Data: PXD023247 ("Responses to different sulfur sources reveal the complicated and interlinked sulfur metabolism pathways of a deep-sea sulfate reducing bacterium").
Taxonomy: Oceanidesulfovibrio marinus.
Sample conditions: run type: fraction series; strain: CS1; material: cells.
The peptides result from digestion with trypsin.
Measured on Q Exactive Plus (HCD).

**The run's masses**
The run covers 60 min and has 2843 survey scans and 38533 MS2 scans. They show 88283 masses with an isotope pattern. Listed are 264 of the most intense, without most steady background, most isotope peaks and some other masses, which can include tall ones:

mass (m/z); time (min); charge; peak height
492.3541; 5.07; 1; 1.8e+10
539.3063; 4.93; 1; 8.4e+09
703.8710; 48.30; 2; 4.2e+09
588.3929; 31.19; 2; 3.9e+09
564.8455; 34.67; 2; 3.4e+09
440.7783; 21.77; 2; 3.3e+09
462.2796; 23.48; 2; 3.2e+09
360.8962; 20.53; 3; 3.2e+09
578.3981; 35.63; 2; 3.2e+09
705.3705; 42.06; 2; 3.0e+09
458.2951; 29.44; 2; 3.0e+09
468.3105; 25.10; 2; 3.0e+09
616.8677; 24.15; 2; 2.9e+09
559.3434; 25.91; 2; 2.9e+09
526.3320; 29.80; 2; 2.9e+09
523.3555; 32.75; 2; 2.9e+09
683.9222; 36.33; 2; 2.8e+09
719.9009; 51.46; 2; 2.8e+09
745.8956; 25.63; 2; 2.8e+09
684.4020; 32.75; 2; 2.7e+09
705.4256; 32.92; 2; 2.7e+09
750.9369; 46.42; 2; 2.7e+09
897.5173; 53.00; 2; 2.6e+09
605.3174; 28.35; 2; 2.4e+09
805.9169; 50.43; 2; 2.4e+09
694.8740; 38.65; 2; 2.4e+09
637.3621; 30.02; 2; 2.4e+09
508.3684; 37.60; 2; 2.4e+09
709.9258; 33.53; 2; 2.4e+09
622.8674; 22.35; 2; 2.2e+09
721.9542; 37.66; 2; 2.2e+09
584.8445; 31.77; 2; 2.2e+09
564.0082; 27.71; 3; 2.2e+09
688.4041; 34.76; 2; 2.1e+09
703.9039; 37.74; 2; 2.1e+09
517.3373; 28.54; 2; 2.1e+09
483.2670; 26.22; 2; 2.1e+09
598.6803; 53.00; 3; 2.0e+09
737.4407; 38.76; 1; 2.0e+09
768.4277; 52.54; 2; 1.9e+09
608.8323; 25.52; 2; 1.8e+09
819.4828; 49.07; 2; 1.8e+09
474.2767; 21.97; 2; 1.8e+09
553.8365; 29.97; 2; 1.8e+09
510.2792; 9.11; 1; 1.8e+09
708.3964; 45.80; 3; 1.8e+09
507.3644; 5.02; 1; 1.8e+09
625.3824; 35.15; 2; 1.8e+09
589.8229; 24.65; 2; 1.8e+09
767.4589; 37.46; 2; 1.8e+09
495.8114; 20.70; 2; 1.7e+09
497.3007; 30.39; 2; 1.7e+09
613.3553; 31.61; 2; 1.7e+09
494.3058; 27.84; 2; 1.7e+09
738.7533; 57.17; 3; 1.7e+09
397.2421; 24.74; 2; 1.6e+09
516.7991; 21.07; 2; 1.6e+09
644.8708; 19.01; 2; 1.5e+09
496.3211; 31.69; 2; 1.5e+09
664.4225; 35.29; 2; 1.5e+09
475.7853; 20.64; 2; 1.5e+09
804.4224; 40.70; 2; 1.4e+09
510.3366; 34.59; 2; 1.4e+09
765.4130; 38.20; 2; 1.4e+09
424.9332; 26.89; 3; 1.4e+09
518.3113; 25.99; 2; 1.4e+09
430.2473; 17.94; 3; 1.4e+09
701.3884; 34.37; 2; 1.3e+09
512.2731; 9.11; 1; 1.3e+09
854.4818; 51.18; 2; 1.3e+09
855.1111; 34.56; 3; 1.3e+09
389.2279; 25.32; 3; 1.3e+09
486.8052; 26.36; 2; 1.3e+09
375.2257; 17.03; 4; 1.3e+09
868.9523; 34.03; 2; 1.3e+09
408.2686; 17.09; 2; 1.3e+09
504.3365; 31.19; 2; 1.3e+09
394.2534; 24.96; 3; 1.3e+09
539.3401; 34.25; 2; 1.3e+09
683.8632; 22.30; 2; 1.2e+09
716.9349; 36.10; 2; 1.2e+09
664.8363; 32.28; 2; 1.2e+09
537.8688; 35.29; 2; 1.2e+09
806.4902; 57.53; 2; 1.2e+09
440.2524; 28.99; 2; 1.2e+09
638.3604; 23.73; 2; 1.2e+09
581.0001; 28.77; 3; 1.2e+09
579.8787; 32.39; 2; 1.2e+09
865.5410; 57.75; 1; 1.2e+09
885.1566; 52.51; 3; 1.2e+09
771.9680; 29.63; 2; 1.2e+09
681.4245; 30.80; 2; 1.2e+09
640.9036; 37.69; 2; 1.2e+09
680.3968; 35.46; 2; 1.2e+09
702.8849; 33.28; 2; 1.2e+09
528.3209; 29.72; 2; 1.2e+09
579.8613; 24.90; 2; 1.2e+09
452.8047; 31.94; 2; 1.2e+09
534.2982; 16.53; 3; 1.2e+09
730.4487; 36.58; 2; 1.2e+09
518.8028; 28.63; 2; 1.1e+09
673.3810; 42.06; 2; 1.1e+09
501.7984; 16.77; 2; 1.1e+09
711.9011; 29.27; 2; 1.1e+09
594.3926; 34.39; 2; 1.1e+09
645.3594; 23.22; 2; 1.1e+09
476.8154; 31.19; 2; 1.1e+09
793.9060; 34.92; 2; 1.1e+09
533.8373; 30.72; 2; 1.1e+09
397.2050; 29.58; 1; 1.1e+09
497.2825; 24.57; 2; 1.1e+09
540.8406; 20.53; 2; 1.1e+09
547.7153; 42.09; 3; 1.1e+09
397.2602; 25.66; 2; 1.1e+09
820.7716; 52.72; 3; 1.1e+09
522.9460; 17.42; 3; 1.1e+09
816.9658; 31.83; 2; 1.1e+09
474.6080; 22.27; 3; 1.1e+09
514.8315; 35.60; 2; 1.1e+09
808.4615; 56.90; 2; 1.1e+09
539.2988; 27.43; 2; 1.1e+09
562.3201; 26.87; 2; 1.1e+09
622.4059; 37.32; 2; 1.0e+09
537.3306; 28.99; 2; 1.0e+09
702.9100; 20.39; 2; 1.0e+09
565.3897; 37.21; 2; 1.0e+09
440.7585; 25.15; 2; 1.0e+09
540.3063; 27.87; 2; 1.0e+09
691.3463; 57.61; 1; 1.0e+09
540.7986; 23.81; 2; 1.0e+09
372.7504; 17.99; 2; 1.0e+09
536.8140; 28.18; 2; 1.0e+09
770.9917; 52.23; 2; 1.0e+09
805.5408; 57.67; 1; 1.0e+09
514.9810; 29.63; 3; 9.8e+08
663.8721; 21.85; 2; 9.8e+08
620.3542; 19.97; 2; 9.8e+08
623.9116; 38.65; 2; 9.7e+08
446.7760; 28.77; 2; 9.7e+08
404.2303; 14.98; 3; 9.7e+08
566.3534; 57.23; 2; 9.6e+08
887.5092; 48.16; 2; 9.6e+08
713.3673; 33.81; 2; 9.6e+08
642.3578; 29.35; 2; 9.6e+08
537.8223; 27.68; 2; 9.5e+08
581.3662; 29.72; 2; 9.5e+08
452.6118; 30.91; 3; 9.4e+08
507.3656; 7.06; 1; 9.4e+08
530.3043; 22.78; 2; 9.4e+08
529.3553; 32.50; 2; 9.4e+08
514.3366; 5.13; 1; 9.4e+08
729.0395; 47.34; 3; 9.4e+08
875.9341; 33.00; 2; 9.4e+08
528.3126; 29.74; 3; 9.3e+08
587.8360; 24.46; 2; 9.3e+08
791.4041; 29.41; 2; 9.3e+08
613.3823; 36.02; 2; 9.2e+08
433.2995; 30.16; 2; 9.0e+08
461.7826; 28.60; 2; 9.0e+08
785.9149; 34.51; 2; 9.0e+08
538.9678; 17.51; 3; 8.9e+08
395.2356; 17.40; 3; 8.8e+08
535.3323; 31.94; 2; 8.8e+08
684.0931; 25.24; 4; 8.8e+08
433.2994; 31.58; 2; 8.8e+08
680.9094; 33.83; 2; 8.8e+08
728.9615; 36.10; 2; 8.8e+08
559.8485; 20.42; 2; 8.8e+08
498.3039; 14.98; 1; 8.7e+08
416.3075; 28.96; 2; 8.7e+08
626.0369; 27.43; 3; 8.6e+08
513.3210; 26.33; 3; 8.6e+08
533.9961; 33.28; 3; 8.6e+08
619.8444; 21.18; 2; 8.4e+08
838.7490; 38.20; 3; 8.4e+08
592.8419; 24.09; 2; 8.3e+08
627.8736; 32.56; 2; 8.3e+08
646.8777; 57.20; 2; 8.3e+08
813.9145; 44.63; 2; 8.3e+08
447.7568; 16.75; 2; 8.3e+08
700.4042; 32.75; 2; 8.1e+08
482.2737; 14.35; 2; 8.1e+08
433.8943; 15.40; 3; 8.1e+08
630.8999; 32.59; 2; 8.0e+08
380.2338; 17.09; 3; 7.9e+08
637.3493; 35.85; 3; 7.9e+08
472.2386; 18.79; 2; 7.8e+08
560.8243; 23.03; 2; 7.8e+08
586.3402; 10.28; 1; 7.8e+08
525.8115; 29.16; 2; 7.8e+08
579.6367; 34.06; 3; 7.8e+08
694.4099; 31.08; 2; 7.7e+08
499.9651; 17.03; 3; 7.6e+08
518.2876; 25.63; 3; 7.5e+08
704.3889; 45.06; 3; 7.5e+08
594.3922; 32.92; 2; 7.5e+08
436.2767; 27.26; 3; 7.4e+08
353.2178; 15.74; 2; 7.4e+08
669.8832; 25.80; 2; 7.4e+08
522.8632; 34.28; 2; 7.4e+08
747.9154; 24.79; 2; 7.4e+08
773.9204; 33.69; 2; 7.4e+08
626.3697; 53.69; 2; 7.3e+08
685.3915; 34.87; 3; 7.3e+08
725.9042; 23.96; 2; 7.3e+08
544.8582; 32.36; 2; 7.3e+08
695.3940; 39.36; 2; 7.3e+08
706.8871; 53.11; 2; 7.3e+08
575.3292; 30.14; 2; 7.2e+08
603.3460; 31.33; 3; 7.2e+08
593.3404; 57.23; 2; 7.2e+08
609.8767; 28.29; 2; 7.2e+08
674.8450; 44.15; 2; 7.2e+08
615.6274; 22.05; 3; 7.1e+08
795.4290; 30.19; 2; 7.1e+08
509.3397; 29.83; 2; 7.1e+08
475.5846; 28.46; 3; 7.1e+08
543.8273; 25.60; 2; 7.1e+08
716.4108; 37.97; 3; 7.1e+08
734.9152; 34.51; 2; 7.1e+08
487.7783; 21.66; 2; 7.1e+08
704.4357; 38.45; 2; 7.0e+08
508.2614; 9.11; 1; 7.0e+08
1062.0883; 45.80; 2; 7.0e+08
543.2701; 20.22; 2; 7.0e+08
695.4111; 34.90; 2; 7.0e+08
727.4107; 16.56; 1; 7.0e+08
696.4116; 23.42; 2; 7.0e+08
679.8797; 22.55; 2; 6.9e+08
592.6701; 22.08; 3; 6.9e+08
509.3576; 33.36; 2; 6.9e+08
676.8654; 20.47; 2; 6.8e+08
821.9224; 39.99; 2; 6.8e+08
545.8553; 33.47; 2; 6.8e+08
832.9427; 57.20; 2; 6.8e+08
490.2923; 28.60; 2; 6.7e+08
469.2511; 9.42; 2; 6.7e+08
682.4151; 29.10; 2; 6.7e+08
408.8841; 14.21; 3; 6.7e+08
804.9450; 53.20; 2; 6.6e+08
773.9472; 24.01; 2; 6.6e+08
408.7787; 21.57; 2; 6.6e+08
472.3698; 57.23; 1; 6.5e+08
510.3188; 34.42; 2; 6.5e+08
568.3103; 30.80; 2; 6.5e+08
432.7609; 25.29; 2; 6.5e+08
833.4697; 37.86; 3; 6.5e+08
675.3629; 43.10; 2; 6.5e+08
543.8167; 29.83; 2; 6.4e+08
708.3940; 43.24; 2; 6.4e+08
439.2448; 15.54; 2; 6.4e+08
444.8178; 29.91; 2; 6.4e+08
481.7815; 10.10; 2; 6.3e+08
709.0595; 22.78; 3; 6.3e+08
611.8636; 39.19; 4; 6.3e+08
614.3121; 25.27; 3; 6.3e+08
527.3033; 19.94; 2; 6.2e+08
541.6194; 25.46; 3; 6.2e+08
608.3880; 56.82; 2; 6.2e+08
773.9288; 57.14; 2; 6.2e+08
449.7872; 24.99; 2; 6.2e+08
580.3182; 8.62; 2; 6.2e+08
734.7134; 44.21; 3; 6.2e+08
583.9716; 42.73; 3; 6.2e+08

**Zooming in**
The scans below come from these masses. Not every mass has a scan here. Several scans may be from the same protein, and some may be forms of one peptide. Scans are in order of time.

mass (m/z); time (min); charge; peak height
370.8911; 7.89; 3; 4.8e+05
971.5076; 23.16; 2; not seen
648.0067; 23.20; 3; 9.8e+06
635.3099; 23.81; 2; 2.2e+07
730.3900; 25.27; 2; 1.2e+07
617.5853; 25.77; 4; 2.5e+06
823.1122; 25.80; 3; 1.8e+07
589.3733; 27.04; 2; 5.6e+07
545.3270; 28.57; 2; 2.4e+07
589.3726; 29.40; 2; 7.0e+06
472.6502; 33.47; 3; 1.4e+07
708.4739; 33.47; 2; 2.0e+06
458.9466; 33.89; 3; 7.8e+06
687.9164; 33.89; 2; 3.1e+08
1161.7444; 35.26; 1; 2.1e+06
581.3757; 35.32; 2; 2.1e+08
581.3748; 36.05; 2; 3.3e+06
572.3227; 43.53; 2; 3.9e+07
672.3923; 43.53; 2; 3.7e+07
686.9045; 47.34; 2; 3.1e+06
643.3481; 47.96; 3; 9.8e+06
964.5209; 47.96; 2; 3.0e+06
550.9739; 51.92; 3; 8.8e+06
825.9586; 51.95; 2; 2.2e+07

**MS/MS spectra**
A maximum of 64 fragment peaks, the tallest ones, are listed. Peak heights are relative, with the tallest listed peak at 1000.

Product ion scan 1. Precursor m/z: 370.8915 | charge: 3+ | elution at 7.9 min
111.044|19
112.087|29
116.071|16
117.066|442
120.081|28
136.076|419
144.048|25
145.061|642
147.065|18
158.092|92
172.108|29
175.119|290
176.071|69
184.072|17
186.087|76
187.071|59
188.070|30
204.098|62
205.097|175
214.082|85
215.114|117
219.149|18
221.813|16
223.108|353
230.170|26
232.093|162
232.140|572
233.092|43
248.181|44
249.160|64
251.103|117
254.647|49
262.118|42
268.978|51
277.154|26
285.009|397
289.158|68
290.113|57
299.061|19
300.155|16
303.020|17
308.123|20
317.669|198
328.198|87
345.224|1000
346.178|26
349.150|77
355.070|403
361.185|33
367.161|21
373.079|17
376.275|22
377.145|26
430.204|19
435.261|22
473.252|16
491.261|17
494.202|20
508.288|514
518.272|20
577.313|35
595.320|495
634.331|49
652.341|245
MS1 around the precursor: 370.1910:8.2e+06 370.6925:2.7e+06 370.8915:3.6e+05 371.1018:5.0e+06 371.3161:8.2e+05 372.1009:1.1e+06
Sequence: unassigned

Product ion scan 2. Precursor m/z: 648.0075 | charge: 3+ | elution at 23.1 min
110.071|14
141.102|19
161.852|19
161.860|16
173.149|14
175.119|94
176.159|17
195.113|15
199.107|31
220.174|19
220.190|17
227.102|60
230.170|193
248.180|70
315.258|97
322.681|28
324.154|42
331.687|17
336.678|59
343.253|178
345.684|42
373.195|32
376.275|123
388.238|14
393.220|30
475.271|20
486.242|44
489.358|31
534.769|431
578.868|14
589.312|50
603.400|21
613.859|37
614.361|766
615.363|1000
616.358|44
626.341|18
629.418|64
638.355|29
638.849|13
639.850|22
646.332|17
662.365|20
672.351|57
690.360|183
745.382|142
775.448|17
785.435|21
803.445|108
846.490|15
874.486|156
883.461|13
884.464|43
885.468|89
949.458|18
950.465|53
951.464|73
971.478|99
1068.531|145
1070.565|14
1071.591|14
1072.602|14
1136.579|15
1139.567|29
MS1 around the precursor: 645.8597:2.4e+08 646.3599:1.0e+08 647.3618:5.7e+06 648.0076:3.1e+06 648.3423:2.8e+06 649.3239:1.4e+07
Sequence: [TMT6plex]-SASNTLAPPEPTTAAER (very high)
From: SPOR domain-containing protein (E8L03_05480, A0ABX6NEC2)
Fragment ions:
ion	m/z
y1	175.119
y7	745.382
y7(2+)	373.195
y9	971.478
y9(2+)	486.242
y10	1068.531
y10(2+)	534.769
y11	1139.567
b2	388.238
b3	475.271
b4	589.312
b5	690.360
b6	803.445
b7	874.486
b5-H2O	672.351
b6-H2O	785.435
a5	662.365
a6	775.448
a7	846.490
internal PPE	324.154
tag ion	230.170

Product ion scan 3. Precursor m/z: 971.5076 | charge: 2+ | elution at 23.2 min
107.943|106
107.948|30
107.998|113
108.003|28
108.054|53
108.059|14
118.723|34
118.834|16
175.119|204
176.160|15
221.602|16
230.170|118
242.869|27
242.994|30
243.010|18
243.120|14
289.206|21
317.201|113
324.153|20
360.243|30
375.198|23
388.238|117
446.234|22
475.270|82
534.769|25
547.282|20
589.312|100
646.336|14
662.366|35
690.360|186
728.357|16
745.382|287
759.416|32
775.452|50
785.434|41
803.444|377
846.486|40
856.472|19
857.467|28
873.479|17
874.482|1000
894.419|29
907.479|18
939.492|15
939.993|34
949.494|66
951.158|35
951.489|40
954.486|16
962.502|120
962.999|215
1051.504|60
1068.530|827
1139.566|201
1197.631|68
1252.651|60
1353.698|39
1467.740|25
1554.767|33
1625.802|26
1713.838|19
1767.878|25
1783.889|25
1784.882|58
The same neutral mass as scan 2, at another charge and at about the same time. The peaks in common include that scan's b5, b6, b7, y1, y7, y10, y10(2+) and y11.
Sequence: [TMT6plex]-SASNTLAPPEPTTAAER (very high)
From: SPOR domain-containing protein (E8L03_05480, A0ABX6NEC2)
Fragment ions:
ion	m/z
y1	175.119
y3	375.198
y4	446.234
y5	547.282
y7	745.382
y10	1068.530
y10(2+)	534.769
y11	1139.566
y12	1252.651
y13	1353.698
y14	1467.740
y15	1554.767
y16	1625.802
b1	317.201
b2	388.238
b3	475.270
b4	589.312
b5	690.360
b6	803.444
b7	874.482
b10	1197.631
b16	1767.878
y7-NH3	728.357
y10-NH3	1051.504
b6-H2O	785.434
b7-H2O	856.472
a1	289.206
a2	360.243
a5	662.366
a6	775.452
a7	846.486
parent-H2O(2+)	962.502
parent-NH3(2+)	962.999
internal PPE	324.153
tag ion	230.170

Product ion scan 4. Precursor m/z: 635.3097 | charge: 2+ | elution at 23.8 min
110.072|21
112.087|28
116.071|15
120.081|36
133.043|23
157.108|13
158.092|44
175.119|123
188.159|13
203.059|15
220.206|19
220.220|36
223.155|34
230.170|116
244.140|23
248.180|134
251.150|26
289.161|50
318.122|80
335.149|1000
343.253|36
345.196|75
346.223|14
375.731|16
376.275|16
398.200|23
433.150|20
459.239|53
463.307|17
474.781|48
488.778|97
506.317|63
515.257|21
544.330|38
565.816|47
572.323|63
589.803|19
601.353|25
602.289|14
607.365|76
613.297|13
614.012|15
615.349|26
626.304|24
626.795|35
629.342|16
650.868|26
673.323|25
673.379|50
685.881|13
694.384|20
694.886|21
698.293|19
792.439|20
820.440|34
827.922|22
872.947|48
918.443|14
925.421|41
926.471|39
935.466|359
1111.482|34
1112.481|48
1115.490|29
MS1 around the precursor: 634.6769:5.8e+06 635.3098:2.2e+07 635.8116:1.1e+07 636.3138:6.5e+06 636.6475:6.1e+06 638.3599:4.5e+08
Sequence: [TMT6plex]-DNLTFDC[Carbamidomethyl]R (very high)
From: histidine kinase (E8L03_20150, A0ABX6NLI4)
Fragment ions:
ion	m/z
y1	175.119
y2	335.149
y5	698.293
y7	925.421
b1	345.196
b2	459.239
b3	572.323
b5	820.440
b6	935.466
y1-H2O	157.108
y1-NH3	158.092
y2-NH3	318.122
y3-NH3	433.150
b6-NH3	918.443
a3	544.330
parent-H2O(2+)	626.304
parent-NH3(2+)	626.795
R-NH3 immonium	112.087
F immonium	120.081
C(cam) immonium	133.043
tag ion	230.170

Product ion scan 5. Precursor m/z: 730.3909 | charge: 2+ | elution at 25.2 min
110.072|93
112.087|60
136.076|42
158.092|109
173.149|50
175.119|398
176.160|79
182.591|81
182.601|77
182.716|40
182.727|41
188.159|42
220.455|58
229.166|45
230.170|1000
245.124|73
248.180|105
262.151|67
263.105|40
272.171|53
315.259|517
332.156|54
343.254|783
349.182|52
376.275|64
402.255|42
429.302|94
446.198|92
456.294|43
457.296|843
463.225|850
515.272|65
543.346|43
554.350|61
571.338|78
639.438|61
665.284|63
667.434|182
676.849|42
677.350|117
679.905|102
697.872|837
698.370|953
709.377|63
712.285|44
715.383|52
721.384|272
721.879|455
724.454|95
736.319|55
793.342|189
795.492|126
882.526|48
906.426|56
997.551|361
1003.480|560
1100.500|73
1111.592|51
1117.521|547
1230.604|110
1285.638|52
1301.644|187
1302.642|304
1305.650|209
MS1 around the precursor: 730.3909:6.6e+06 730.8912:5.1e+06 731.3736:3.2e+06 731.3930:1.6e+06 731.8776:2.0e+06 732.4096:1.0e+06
Sequence: [TMT6plex]-INPLGASDNSSR (very high)
From: histidine kinase (E8L03_20150, A0ABX6NLI4)
Fragment ions:
ion	m/z
y1	175.119
y2	262.151
y3	349.182
y4	463.225
y6	665.284
y7	736.319
y8	793.342
y9	906.426
y10	1003.480
y11	1117.521
b1	343.254
b2	457.296
b3	554.350
b4	667.434
b5	724.454
b6	795.492
b7	882.526
b8	997.551
b9	1111.592
y1-NH3	158.092
y2-NH3	245.124
y3-NH3	332.156
y4-NH3	446.198
y11-NH3	1100.500
a1	315.259
a2	429.302
a4	639.438
parent-H2O(2+)	721.384
parent-NH3(2+)	721.879
R-NH3 immonium	112.087
tag ion	230.170

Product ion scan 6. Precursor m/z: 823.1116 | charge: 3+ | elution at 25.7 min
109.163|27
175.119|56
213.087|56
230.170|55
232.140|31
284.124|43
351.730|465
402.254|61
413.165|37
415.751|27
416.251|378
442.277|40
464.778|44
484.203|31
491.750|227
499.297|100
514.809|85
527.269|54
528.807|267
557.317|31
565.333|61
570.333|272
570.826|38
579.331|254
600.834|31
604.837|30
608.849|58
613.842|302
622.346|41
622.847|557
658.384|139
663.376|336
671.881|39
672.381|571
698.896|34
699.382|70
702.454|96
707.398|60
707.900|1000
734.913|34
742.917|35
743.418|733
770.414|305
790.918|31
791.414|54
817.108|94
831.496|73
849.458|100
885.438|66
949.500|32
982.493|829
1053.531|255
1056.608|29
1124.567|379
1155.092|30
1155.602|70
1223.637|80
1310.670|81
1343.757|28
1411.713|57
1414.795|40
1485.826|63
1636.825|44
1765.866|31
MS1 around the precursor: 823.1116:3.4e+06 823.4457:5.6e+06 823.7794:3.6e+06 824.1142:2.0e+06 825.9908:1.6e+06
Sequence: [TMT6plex]-K[TMT6plex]DEPQTSVAAPDAEAGPLGR (very high)
From: SPOR domain-containing protein (E8L03_05480, A0ABX6NEC2)
Fragment ions:
ion	m/z
y1	175.119
y2	232.140
y4	442.277
y5	499.297
y6	570.333
y7	699.382
y8	770.414
y9	885.438
y10	982.493
y10(2+)	491.750
y11	1053.531
y11(2+)	527.269
y12	1124.567
y13	1223.637
y14	1310.670
y15	1411.713
y17	1636.825
y18	1765.866
b2	702.454
b2(2+)	351.730
b3	831.496
b3(2+)	416.251
b4(2+)	464.778
b5	1056.608
b5(2+)	528.807
b6(2+)	579.331
b7(2+)	622.847
b8	1343.757
b8(2+)	672.381
b9	1414.795
b9(2+)	707.900
b10	1485.826
b10(2+)	743.418
b12(2+)	849.458
b14(2+)	949.500
b7-H2O(2+)	613.842
b8-H2O(2+)	663.376
b9-H2O(2+)	698.896
parent-H2O(3+)	817.108
internal PD	213.087
internal APD	284.124
internal PDAE	413.165
internal PDAEA	484.203
tag ion	230.170

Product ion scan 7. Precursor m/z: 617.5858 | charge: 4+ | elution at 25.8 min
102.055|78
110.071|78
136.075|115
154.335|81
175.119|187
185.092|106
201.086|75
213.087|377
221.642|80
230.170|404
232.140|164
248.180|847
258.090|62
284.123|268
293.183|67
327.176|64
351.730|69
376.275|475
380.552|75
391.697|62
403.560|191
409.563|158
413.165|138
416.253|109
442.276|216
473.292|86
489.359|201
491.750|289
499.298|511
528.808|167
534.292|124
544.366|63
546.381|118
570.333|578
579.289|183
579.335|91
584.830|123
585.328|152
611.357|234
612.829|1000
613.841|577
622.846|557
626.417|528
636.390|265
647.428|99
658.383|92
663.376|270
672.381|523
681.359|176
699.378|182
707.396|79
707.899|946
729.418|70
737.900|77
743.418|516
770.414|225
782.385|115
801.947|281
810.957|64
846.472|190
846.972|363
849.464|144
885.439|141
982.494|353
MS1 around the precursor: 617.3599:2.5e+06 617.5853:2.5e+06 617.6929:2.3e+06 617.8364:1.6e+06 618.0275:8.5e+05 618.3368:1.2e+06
Same neutral mass as scan 6, at another charge and at about the same time. Recurring here: that scan's y4, y5, y6, y7, y8, y9, y10 and y10(2+).
Sequence: [TMT6plex]-K[TMT6plex]DEPQTSVAAPDAEAGPLGR (very high)
From: SPOR domain-containing protein (E8L03_05480, A0ABX6NEC2)
Fragment ions:
ion	m/z
y1	175.119
y2	232.140
y4	442.276
y4(2+)	221.642
y5	499.298
y6	570.333
y7	699.378
y8	770.414
y9	885.439
y10	982.494
y10(2+)	491.750
b2(2+)	351.730
b3(2+)	416.253
b5(2+)	528.808
b6(2+)	579.335
b7(2+)	622.846
b8(2+)	672.381
b9(2+)	707.899
b10(2+)	743.418
b12(2+)	849.464
b7-H2O(2+)	613.841
b8-H2O(2+)	663.376
internal PD-CO	185.092
internal AE	201.086
internal PD	213.087
internal APD	284.123
internal PDAE	413.165
E immonium	102.055
tag ion	230.170

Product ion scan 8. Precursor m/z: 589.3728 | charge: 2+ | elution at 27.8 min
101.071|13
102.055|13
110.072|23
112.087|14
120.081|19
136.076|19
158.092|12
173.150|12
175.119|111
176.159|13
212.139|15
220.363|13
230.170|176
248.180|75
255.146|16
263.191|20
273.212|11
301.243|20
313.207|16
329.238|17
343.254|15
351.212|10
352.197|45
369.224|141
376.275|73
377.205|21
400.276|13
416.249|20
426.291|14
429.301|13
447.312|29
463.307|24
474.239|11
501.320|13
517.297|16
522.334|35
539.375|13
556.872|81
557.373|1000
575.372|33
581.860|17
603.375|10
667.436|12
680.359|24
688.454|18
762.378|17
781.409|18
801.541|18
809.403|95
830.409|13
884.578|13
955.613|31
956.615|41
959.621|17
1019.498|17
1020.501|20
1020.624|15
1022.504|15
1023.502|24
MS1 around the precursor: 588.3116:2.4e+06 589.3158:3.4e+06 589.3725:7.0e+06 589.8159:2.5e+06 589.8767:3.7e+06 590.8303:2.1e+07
Sequence: [TMT6plex]-VALAM[Oxidation]AK[TMT6plex] (high)
From: Response regulator (DQK91_20155, A0A6P1ZEZ2)
Fragment ions:
ion	m/z
y1	376.275
y2	447.312
b1	329.238
b2	400.276
y2-H2O	429.301
b5-CH4SO	667.436
a1	301.243
parent-CH4SO(2+)	557.373
tag ion	230.170

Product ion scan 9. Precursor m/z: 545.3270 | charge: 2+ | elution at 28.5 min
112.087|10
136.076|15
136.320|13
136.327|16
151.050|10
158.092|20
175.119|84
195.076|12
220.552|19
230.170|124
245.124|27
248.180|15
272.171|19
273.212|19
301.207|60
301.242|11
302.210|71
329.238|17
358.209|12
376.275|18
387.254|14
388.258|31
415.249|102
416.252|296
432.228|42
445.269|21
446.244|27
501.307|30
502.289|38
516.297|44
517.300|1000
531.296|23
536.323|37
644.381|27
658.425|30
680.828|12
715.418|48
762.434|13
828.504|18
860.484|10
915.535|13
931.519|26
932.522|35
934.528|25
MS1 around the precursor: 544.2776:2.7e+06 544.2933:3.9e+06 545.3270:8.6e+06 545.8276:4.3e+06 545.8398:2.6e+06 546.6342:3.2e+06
Sequence: [TMT6plex]-SDVLALSR (high)
From: Glycosyl transferase family 1 (DQK91_05455, A0A6P1ZLA4)
Fragment ions:
ion	m/z
y1	175.119
y6	658.425
b2	432.228
b3	531.296
b4	644.381
b5	715.418
b6	828.504
b7	915.535
y1-NH3	158.092
y2-NH3	245.124
y3-NH3	358.209
parent-H2O(2+)	536.323
R-NH3 immonium	112.087
tag ion	230.170

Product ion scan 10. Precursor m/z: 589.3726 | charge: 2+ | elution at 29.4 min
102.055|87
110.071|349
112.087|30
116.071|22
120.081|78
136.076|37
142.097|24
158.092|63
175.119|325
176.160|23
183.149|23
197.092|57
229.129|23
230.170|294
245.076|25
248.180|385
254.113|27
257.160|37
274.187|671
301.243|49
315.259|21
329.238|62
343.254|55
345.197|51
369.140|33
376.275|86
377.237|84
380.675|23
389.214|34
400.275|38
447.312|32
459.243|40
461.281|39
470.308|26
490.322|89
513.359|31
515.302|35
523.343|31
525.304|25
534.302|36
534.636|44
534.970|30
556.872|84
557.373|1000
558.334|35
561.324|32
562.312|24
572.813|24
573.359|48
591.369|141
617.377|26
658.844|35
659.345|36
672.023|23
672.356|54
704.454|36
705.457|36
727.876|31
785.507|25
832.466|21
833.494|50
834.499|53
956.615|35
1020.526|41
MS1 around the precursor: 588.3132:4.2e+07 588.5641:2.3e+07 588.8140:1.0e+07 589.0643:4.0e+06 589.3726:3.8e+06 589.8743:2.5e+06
The same precursor as scan 8, but 2 min later. Recurring here: that scan's b1, b2, y1 and y2.
Sequence: [TMT6plex]-VALAM[Oxidation]AK[TMT6plex] (high)
From: Response regulator (DQK91_20155, A0A6P1ZEZ2)
Fragment ions:
ion	m/z
y1	376.275
y2	447.312
b1	329.238
b2	400.275
b3	513.359
y6-CH4SO	785.507
a1	301.243
parent-CH4SO(2+)	557.373
tag ion	230.170

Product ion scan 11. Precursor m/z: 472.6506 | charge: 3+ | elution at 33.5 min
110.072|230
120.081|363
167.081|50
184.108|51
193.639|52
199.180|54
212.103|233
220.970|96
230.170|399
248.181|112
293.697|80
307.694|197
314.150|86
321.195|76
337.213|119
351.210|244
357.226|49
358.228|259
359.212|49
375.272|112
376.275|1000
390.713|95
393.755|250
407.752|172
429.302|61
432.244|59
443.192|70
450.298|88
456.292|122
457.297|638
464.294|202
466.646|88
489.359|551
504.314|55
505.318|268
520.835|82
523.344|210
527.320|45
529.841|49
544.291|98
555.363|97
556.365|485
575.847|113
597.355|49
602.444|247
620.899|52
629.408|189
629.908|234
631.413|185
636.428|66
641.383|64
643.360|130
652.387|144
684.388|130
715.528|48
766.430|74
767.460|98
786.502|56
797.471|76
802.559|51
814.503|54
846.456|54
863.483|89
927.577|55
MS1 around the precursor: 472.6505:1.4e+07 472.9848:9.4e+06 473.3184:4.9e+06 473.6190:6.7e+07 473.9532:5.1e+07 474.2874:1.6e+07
Sequence: [TMT6plex]-RVESILLK[TMT6plex] (very high)
From: histidine kinase (E8L03_20150, A0ABX6NLI4)
Fragment ions:
ion	m/z
y1	376.275
y2	489.359
y3	602.444
y4	715.528
y5	802.559
b1(2+)	193.639
b3(2+)	307.694
b4(2+)	351.210
b5	814.503
b5(2+)	407.752
b6	927.577
b6(2+)	464.294
b7(2+)	520.835
y6-H2O(2+)	457.297
b3-NH3	597.355
b4-NH3	684.388
b5-NH3	797.471
a5	786.502
parent-H2O(3+)	466.646
tag ion	230.170
Probably co-isolated: [TMT6plex]-QVVPNFEK[TMT6plex], charge 3, m/z 473.62; its peaks: y2 505.318, b3 556.365, y3 652.387, y4 766.430, b5 767.460, y5 863.483

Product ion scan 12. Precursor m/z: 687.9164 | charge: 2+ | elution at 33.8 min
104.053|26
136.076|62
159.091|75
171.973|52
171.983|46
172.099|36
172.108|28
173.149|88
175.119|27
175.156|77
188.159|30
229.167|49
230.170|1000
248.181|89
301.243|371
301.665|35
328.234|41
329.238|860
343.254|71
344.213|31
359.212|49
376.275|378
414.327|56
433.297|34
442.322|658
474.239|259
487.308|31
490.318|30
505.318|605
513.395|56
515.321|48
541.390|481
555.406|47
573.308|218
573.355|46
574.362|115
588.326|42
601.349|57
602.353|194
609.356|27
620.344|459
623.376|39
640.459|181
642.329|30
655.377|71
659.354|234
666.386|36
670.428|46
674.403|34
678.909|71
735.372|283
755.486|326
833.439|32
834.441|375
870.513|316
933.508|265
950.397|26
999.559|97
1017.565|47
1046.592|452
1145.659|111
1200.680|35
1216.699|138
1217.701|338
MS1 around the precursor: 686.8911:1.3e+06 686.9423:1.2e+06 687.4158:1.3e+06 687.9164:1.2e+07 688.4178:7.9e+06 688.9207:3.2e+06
Sequence: [TMT6plex]-VLVVDDEK[TMT6plex] (very high)
From: Response regulator (DQK91_20155, A0A6P1ZEZ2)
Fragment ions:
ion	m/z
y1	376.275
y2	505.318
y3	620.344
y4	735.372
y5	834.441
y6	933.508
y7	1046.592
b1	329.238
b2	442.322
b3	541.390
b4	640.459
b5	755.486
b6	870.513
b7	999.559
y2-H2O	487.308
a1	301.243
a2	414.327
a3	513.395
parent-H2O(2+)	678.909
tag ion	230.170

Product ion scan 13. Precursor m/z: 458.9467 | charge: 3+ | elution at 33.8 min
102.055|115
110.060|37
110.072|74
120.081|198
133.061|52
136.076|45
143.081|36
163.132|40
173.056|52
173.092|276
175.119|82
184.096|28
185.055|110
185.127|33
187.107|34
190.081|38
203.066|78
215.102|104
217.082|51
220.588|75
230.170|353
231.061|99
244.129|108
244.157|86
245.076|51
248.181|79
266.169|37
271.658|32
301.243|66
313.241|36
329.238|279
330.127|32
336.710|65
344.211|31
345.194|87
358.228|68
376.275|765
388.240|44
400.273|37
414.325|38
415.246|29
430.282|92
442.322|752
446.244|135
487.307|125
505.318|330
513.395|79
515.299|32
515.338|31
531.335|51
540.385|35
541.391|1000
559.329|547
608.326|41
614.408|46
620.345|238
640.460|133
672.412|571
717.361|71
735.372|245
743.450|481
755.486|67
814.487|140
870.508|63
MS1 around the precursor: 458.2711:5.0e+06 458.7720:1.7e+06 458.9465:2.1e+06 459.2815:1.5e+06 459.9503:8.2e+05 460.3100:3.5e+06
Same neutral mass as scan 12, at another charge and at about the same time. Recurring here: scan 12's b3, b4, b5, b6, y1, y2, y3 and y4.
Sequence: [TMT6plex]-VLVVDDEK[TMT6plex] (very high)
From: Response regulator (DQK91_20155, A0A6P1ZEZ2)
Fragment ions:
ion	m/z
y1	376.275
y2	505.318
y3	620.345
y4	735.372
b1	329.238
b2	442.322
b3	541.391
b4	640.460
b5	755.486
b6	870.508
y2-H2O	487.307
y2-H2O(2+)	244.157
y4-H2O	717.361
a1	301.243
a2	414.325
a3	513.395
internal VD-CO	187.107
internal DD-CO	203.066
internal VD	215.102
internal DE-CO	217.082
internal DD	231.061
internal DE	245.076
internal VDD	330.127
E immonium	102.055
tag ion	230.170

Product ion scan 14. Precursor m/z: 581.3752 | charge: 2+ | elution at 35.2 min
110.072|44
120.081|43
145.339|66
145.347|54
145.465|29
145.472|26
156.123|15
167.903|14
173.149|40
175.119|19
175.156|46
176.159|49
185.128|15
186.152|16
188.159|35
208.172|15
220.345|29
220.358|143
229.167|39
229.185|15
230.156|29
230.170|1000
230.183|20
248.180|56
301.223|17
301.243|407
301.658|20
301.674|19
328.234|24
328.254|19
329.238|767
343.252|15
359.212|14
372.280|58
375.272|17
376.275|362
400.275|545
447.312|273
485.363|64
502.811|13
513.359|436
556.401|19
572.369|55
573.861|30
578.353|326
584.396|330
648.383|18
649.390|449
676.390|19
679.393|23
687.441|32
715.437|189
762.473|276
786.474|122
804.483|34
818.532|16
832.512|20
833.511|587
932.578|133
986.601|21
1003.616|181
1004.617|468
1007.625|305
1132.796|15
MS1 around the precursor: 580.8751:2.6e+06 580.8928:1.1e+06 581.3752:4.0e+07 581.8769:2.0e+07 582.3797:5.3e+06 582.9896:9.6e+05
Against scan 10, this peptide measures about 15.99 Da lighter. The peaks in common include scan 10's b1, b2, b3, y1 and y2.
Sequence: [TMT6plex]-VALAMAK[TMT6plex] (very high)
From: Response regulator (DQK91_20155, A0A6P1ZEZ2)
Fragment ions:
ion	m/z
y1	376.275
y2	447.312
y3	578.353
y4	649.390
y5	762.473
y6	833.511
b1	329.238
b2	400.275
b3	513.359
b4	584.396
b5	715.437
b6	786.474
a1	301.243
a2	372.280
a3	485.363
a4	556.401
a5	687.441
parent-H2O(2+)	572.369
internal AL	185.128
tag ion	230.170

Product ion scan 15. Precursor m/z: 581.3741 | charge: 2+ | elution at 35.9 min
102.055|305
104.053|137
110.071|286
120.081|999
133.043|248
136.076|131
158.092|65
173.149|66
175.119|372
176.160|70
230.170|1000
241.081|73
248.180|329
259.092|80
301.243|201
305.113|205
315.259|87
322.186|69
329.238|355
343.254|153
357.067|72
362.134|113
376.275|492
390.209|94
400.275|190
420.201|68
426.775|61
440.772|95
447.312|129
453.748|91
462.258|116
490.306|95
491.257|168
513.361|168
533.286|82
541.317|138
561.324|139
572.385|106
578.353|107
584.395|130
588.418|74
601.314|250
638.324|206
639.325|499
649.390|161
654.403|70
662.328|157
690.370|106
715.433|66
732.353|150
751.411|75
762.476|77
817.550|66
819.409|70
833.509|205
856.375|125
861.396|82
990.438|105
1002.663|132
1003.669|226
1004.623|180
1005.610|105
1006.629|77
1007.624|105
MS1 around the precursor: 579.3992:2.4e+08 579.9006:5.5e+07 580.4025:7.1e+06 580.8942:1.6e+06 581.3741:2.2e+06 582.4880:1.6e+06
Same precursor as scan 14. The peaks in common include that scan's b4, b5, y1, y2, y3, y4, y5 and y6.
Sequence: [TMT6plex]-VALAMAK[TMT6plex] (very high)
From: Response regulator (DQK91_20155, A0A6P1ZEZ2)
Fragment ions:
ion	m/z
y1	376.275
y2	447.312
y3	578.353
y4	649.390
y5	762.476
y6	833.509
b1	329.238
b2	400.275
b3	513.361
b4	584.395
b5	715.433
y3-NH3	561.324
a1	301.243
M immonium	104.053
tag ion	230.170

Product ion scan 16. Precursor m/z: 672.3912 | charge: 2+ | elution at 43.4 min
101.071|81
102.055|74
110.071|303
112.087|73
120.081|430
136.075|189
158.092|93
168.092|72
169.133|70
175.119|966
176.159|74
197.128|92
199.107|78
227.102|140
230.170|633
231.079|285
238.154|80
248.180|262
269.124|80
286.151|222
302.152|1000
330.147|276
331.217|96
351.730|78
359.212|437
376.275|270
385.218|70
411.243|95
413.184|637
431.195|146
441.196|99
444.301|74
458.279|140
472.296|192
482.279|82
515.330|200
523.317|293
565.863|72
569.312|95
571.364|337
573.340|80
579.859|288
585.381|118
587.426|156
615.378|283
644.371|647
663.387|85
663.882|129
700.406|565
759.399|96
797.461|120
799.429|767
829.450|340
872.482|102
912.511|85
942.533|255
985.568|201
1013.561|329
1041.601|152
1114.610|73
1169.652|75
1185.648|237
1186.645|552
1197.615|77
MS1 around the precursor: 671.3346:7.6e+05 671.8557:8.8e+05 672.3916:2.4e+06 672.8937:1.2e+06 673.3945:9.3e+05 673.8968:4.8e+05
Sequence: [TMT6plex]-EIIDELVQR (very high)
From: PilZ domain-containing protein (DQK91_17530, A0A6P1ZDM3)
Fragment ions:
ion	m/z
y1	175.119
y4	515.330
y5	644.371
y6	759.399
y7	872.482
y8	985.568
b1	359.212
b2	472.296
b3	585.381
b4	700.406
b5	829.450
b6	942.533
b7	1041.601
b8	1169.652
y1-NH3	158.092
y2-NH3	286.151
y3-NH3	385.218
a1	331.217
a2	444.301
parent-H2O(2+)	663.387
parent-NH3(2+)	663.882
Q immonium	101.071
E immonium	102.055
R-NH3 immonium	112.087
tag ion	230.170

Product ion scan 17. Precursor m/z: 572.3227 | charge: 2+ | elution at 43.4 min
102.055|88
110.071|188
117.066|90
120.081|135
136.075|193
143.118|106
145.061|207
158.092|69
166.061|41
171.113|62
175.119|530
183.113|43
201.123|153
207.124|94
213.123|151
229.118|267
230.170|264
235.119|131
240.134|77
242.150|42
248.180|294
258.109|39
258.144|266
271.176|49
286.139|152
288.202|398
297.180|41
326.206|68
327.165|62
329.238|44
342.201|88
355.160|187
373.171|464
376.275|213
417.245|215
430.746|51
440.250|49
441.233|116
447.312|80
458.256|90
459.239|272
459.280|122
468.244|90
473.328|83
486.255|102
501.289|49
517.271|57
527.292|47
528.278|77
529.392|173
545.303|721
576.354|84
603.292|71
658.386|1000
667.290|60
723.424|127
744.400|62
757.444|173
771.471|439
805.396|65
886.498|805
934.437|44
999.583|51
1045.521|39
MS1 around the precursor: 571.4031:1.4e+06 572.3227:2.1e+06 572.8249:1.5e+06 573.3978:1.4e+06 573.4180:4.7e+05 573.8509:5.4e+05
Sequence: SGLDLLQEIR (very high)
From: Response regulator (DQK91_20155, A0A6P1ZEZ2)
Fragment ions:
ion	m/z
y1	175.119
y2	288.202
y3	417.245
y4	545.303
y5	658.386
y6	771.471
y7	886.498
y8	999.583
b2	145.061
b3	258.144
b4	373.171
b5	486.255
y1-NH3	158.092
y2-NH3	271.176
y4-H2O	527.292
y4-NH3	528.278
b3-H2O	240.134
b4-H2O	355.160
b5-H2O	468.244
a2	117.066
internal GL-CO	143.118
internal GL	171.113
internal LD-CO	201.123
internal LD	229.118
internal LQ	242.150
internal QE	258.109
internal GLD	286.139
internal LDL	342.201
E immonium	102.055

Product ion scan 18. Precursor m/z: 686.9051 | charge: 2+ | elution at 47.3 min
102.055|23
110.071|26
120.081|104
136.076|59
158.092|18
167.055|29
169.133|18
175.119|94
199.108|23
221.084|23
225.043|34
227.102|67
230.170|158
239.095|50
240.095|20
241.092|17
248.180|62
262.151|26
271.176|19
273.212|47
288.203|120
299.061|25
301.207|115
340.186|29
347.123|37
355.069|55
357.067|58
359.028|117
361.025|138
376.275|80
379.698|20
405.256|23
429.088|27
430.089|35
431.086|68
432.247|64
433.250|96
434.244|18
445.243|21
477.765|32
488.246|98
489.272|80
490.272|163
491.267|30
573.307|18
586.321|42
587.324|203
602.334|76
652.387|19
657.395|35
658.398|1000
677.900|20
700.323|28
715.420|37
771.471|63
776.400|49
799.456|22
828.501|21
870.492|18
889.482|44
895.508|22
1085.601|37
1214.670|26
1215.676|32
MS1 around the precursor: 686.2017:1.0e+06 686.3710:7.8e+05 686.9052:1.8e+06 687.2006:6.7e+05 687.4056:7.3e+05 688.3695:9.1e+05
Relative to scan 17, this peptide measures about 229.16 Da heavier. Recurring here: that scan's y1, y2 and y6. Shifted by that mass: that scan's b4 to 602.334, b5 to 715.420.
Sequence: [TMT6plex]-SGLDLLQEIR (very high)
From: Response regulator (DQK91_20155, A0A6P1ZEZ2)
Fragment ions:
ion	m/z
y1	175.119
y2	288.203
y6	771.471
b4	602.334
b5	715.420
b6	828.501
b8	1085.601
y1-NH3	158.092
y2-NH3	271.176
parent-H2O(2+)	677.900
E immonium	102.055
tag ion	230.170

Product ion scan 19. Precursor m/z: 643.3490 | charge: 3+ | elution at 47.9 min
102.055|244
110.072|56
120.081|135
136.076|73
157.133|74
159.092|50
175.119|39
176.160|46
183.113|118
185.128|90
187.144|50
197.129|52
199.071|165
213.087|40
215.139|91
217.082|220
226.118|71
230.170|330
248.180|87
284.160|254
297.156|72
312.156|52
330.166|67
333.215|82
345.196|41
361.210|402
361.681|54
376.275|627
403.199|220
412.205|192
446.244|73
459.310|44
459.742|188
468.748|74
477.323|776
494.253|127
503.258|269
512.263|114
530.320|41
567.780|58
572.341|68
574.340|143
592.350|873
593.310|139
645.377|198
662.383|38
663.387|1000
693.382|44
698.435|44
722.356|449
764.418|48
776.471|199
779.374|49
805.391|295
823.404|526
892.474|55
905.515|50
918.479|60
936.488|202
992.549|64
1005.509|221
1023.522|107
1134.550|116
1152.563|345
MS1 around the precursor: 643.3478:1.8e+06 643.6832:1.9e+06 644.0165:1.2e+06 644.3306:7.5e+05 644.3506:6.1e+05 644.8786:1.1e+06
Sequence: [TMT6plex]-DTFETLSEIADTK[TMT6plex] (very high)
From: PilZ domain-containing protein (DQK91_17530, A0A6P1ZDM3)
Fragment ions:
ion	m/z
y1	376.275
y2	477.323
y3	592.350
y4	663.387
y5	776.471
y6	905.515
y7	992.549
b1	345.196
b2	446.244
b3	593.310
b4	722.356
b5	823.404
b6	936.488
b7	1023.522
b8	1152.563
y2-H2O	459.310
y3-H2O	574.340
y4-H2O	645.377
b5-H2O	805.391
b6-H2O	918.479
b7-H2O	1005.509
b8-H2O	1134.550
internal IA-CO	157.133
internal IA	185.128
internal TL-CO	187.144
internal TL-H2O	197.129
internal SE-H2O	199.071
internal TL	215.139
internal SE	217.082
internal LSE-H2O	312.156
internal LSE	330.166
E immonium	102.055
F immonium	120.081
tag ion	230.170

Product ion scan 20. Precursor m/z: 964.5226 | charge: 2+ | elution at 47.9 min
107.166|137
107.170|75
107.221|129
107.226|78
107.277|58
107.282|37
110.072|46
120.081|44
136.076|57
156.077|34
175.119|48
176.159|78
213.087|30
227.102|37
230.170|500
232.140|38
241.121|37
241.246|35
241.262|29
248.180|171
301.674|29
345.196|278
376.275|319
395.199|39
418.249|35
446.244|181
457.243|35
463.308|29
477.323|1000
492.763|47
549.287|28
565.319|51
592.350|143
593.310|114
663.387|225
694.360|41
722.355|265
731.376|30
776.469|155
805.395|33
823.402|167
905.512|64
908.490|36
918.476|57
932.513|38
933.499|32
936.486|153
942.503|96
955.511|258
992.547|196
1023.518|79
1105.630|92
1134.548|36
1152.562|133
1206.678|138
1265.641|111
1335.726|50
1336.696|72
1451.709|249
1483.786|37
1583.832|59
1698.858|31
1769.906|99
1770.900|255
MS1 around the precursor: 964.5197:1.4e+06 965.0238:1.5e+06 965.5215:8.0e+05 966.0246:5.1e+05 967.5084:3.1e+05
The same neutral mass as scan 19, at another charge and at about the same time. Recurring here: scan 19's b8, y1, y2, y3, y4, y5, y6 and y7.
Sequence: [TMT6plex]-DTFETLSEIADTK[TMT6plex] (very high)
From: PilZ domain-containing protein (DQK91_17530, A0A6P1ZDM3)
Fragment ions:
ion	m/z
y1	376.275
y2	477.323
y3	592.350
y4	663.387
y5	776.469
y6	905.512
y7	992.547
y8	1105.630
y9	1206.678
y10	1335.726
y12	1583.832
b1	345.196
b2	446.244
b3	593.310
b4	722.355
b5	823.402
b6	936.486
b7	1023.518
b8	1152.562
b9	1265.641
b11	1451.709
b5-H2O	805.395
b6-H2O	918.476
b8-H2O	1134.548
a2	418.249
a3	565.319
a4	694.360
a6	908.490
parent-H2O(2+)	955.511
F immonium	120.081
tag ion	230.170

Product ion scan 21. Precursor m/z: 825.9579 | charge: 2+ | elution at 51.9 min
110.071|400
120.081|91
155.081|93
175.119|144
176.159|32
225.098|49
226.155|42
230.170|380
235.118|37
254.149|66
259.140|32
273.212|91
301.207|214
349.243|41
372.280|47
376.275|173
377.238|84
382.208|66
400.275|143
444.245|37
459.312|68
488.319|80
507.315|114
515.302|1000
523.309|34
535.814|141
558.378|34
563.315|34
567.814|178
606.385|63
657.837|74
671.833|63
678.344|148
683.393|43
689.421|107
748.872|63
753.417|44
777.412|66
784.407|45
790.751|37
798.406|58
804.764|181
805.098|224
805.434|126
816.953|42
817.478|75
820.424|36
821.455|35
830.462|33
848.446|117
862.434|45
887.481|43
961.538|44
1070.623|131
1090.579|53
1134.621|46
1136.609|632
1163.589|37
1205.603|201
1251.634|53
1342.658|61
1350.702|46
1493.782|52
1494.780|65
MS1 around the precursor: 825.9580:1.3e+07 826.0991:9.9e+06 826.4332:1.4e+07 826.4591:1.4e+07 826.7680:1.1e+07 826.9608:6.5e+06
Sequence: [TMT6plex]-AVDPAFGFEVLTR (very high)
From: DUF296 domain-containing protein (DQK91_12945, A0A6P1ZEI9)
Fragment ions:
ion	m/z
y1	175.119
y4	488.319
y7	821.455
y10	1136.609
y11	1251.634
y12	1350.702
b1	301.207
b2	400.275
b3	515.302
b5	683.393
b6	830.462
b7	887.481
b9	1163.589
y2-NH3	259.140
a1	273.212
a2	372.280
parent-H2O(2+)	816.953
F immonium	120.081
tag ion	230.170
Probably co-isolated: [TMT6plex]-FWDVALEDHPGVQM[Oxidation]VMK[TMT6plex], charge 3, m/z 826.10; its peaks: y1 376.275, y2 507.315, b2 563.315, y3 606.385, b3 678.344, y4 753.417, b4 777.412, b5 848.446, b6 961.538, b7 1090.579, y8 1134.621, b8 1205.603, b9 1342.658

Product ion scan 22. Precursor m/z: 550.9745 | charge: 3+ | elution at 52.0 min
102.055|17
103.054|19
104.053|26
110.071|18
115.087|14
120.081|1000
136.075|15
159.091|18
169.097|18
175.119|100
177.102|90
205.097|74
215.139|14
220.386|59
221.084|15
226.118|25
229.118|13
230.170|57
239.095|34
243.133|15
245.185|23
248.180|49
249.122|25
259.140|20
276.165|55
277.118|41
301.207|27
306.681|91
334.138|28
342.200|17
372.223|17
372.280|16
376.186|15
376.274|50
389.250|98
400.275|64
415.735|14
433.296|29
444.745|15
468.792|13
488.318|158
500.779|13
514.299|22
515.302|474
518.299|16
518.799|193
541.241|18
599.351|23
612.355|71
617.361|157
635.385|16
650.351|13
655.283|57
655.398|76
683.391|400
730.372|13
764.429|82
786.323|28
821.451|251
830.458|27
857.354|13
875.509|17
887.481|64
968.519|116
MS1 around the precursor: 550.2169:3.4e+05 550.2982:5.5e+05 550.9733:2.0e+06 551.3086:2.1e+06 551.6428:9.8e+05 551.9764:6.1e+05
The same neutral mass as scan 21, at another charge and at about the same time. Recurring here: that scan's b2, b3, b5, b6, b7, y1, y4 and y7.
Sequence: [TMT6plex]-AVDPAFGFEVLTR (very high)
From: DUF296 domain-containing protein (DQK91_12945, A0A6P1ZEI9)
Fragment ions:
ion	m/z
y1	175.119
y2	276.165
y3	389.250
y4	488.318
y5	617.361
y6	764.429
y7	821.451
y8	968.519
b1	301.207
b2	400.275
b3	515.302
b4	612.355
b5	683.391
b6	830.458
b7	887.481
y2-NH3	259.140
y3-NH3	372.223
y5-H2O	599.351
a2	372.280
a5	655.398
internal PA	169.097
internal FG-CO	177.102
internal FG	205.097
internal LT	215.139
internal EV	229.118
internal FE-CO	249.122
internal FE	277.118
internal GFE	334.138
internal EVL	342.200
internal FEV	376.186
E immonium	102.055
F immonium	120.081
tag ion	230.170

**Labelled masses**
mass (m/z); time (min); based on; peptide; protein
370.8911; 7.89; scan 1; unassigned; -
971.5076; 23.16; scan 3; [TMT6plex]-SASNTLAPPEPTTAAER; SPOR domain-containing protein (A0ABX6NEC2)
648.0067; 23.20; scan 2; [TMT6plex]-SASNTLAPPEPTTAAER; SPOR domain-containing protein (A0ABX6NEC2)
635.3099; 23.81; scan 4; [TMT6plex]-DNLTFDC[Carbamidomethyl]R; histidine kinase (A0ABX6NLI4)
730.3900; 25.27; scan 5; [TMT6plex]-INPLGASDNSSR; histidine kinase (A0ABX6NLI4)
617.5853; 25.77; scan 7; [TMT6plex]-K[TMT6plex]DEPQTSVAAPDAEAGPLGR; SPOR domain-containing protein (A0ABX6NEC2)
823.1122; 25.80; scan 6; [TMT6plex]-K[TMT6plex]DEPQTSVAAPDAEAGPLGR; SPOR domain-containing protein (A0ABX6NEC2)
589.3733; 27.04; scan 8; [TMT6plex]-VALAM[Oxidation]AK[TMT6plex]; Response regulator (A0A6P1ZEZ2)
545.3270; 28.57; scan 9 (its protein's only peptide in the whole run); [TMT6plex]-SDVLALSR; Glycosyl transferase family 1 (A0A6P1ZLA4) (rests on one peptide)
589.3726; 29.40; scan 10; [TMT6plex]-VALAM[Oxidation]AK[TMT6plex]; Response regulator (A0A6P1ZEZ2)
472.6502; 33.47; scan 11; [TMT6plex]-RVESILLK[TMT6plex]; histidine kinase (A0ABX6NLI4)
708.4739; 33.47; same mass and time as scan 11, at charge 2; [TMT6plex]-RVESILLK[TMT6plex]; histidine kinase (A0ABX6NLI4)
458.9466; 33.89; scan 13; [TMT6plex]-VLVVDDEK[TMT6plex]; Response regulator (A0A6P1ZEZ2)
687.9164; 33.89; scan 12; [TMT6plex]-VLVVDDEK[TMT6plex]; Response regulator (A0A6P1ZEZ2)
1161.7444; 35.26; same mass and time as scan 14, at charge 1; [TMT6plex]-VALAMAK[TMT6plex]; Response regulator (A0A6P1ZEZ2)
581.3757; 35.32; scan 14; [TMT6plex]-VALAMAK[TMT6plex]; Response regulator (A0A6P1ZEZ2)
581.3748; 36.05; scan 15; [TMT6plex]-VALAMAK[TMT6plex]; Response regulator (A0A6P1ZEZ2)
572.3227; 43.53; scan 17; SGLDLLQEIR; Response regulator (A0A6P1ZEZ2)
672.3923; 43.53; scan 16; [TMT6plex]-EIIDELVQR; PilZ domain-containing protein (A0A6P1ZDM3)
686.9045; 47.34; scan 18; [TMT6plex]-SGLDLLQEIR; Response regulator (A0A6P1ZEZ2)
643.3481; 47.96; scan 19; [TMT6plex]-DTFETLSEIADTK[TMT6plex]; PilZ domain-containing protein (A0A6P1ZDM3)
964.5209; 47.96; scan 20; [TMT6plex]-DTFETLSEIADTK[TMT6plex]; PilZ domain-containing protein (A0A6P1ZDM3)
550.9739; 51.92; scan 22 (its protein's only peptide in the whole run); [TMT6plex]-AVDPAFGFEVLTR; DUF296 domain-containing protein (A0A6P1ZEI9) (rests on one peptide)
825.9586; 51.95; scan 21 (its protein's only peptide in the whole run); [TMT6plex]-AVDPAFGFEVLTR; DUF296 domain-containing protein (A0A6P1ZEI9) (rests on one peptide)

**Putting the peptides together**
- Scans 2, 3, 6 and 7: 2 peptides of SPOR domain-containing protein (E8L03_05480, A0ABX6NEC2). These scans cover residues 31-47 and 200-219 of its 605 residues.
- Scans 4, 5 and 11: 3 peptides of histidine kinase (E8L03_20150, A0ABX6NLI4). These scans cover residues 144-163 and 296-303 of its 833 residues.
- Scans 8, 10, 12, 13, 14, 15, 17 and 18: 3 peptides of Response regulator (DQK91_20155, A0A6P1ZEZ2). These scans cover residues 7-14, 63-72 and 115-121 of its 125 residues.
- Scans 16, 19 and 20: 2 peptides of PilZ domain-containing protein (DQK91_17530, A0A6P1ZDM3). These scans cover residues 40-52 and 58-66 of its 195 residues.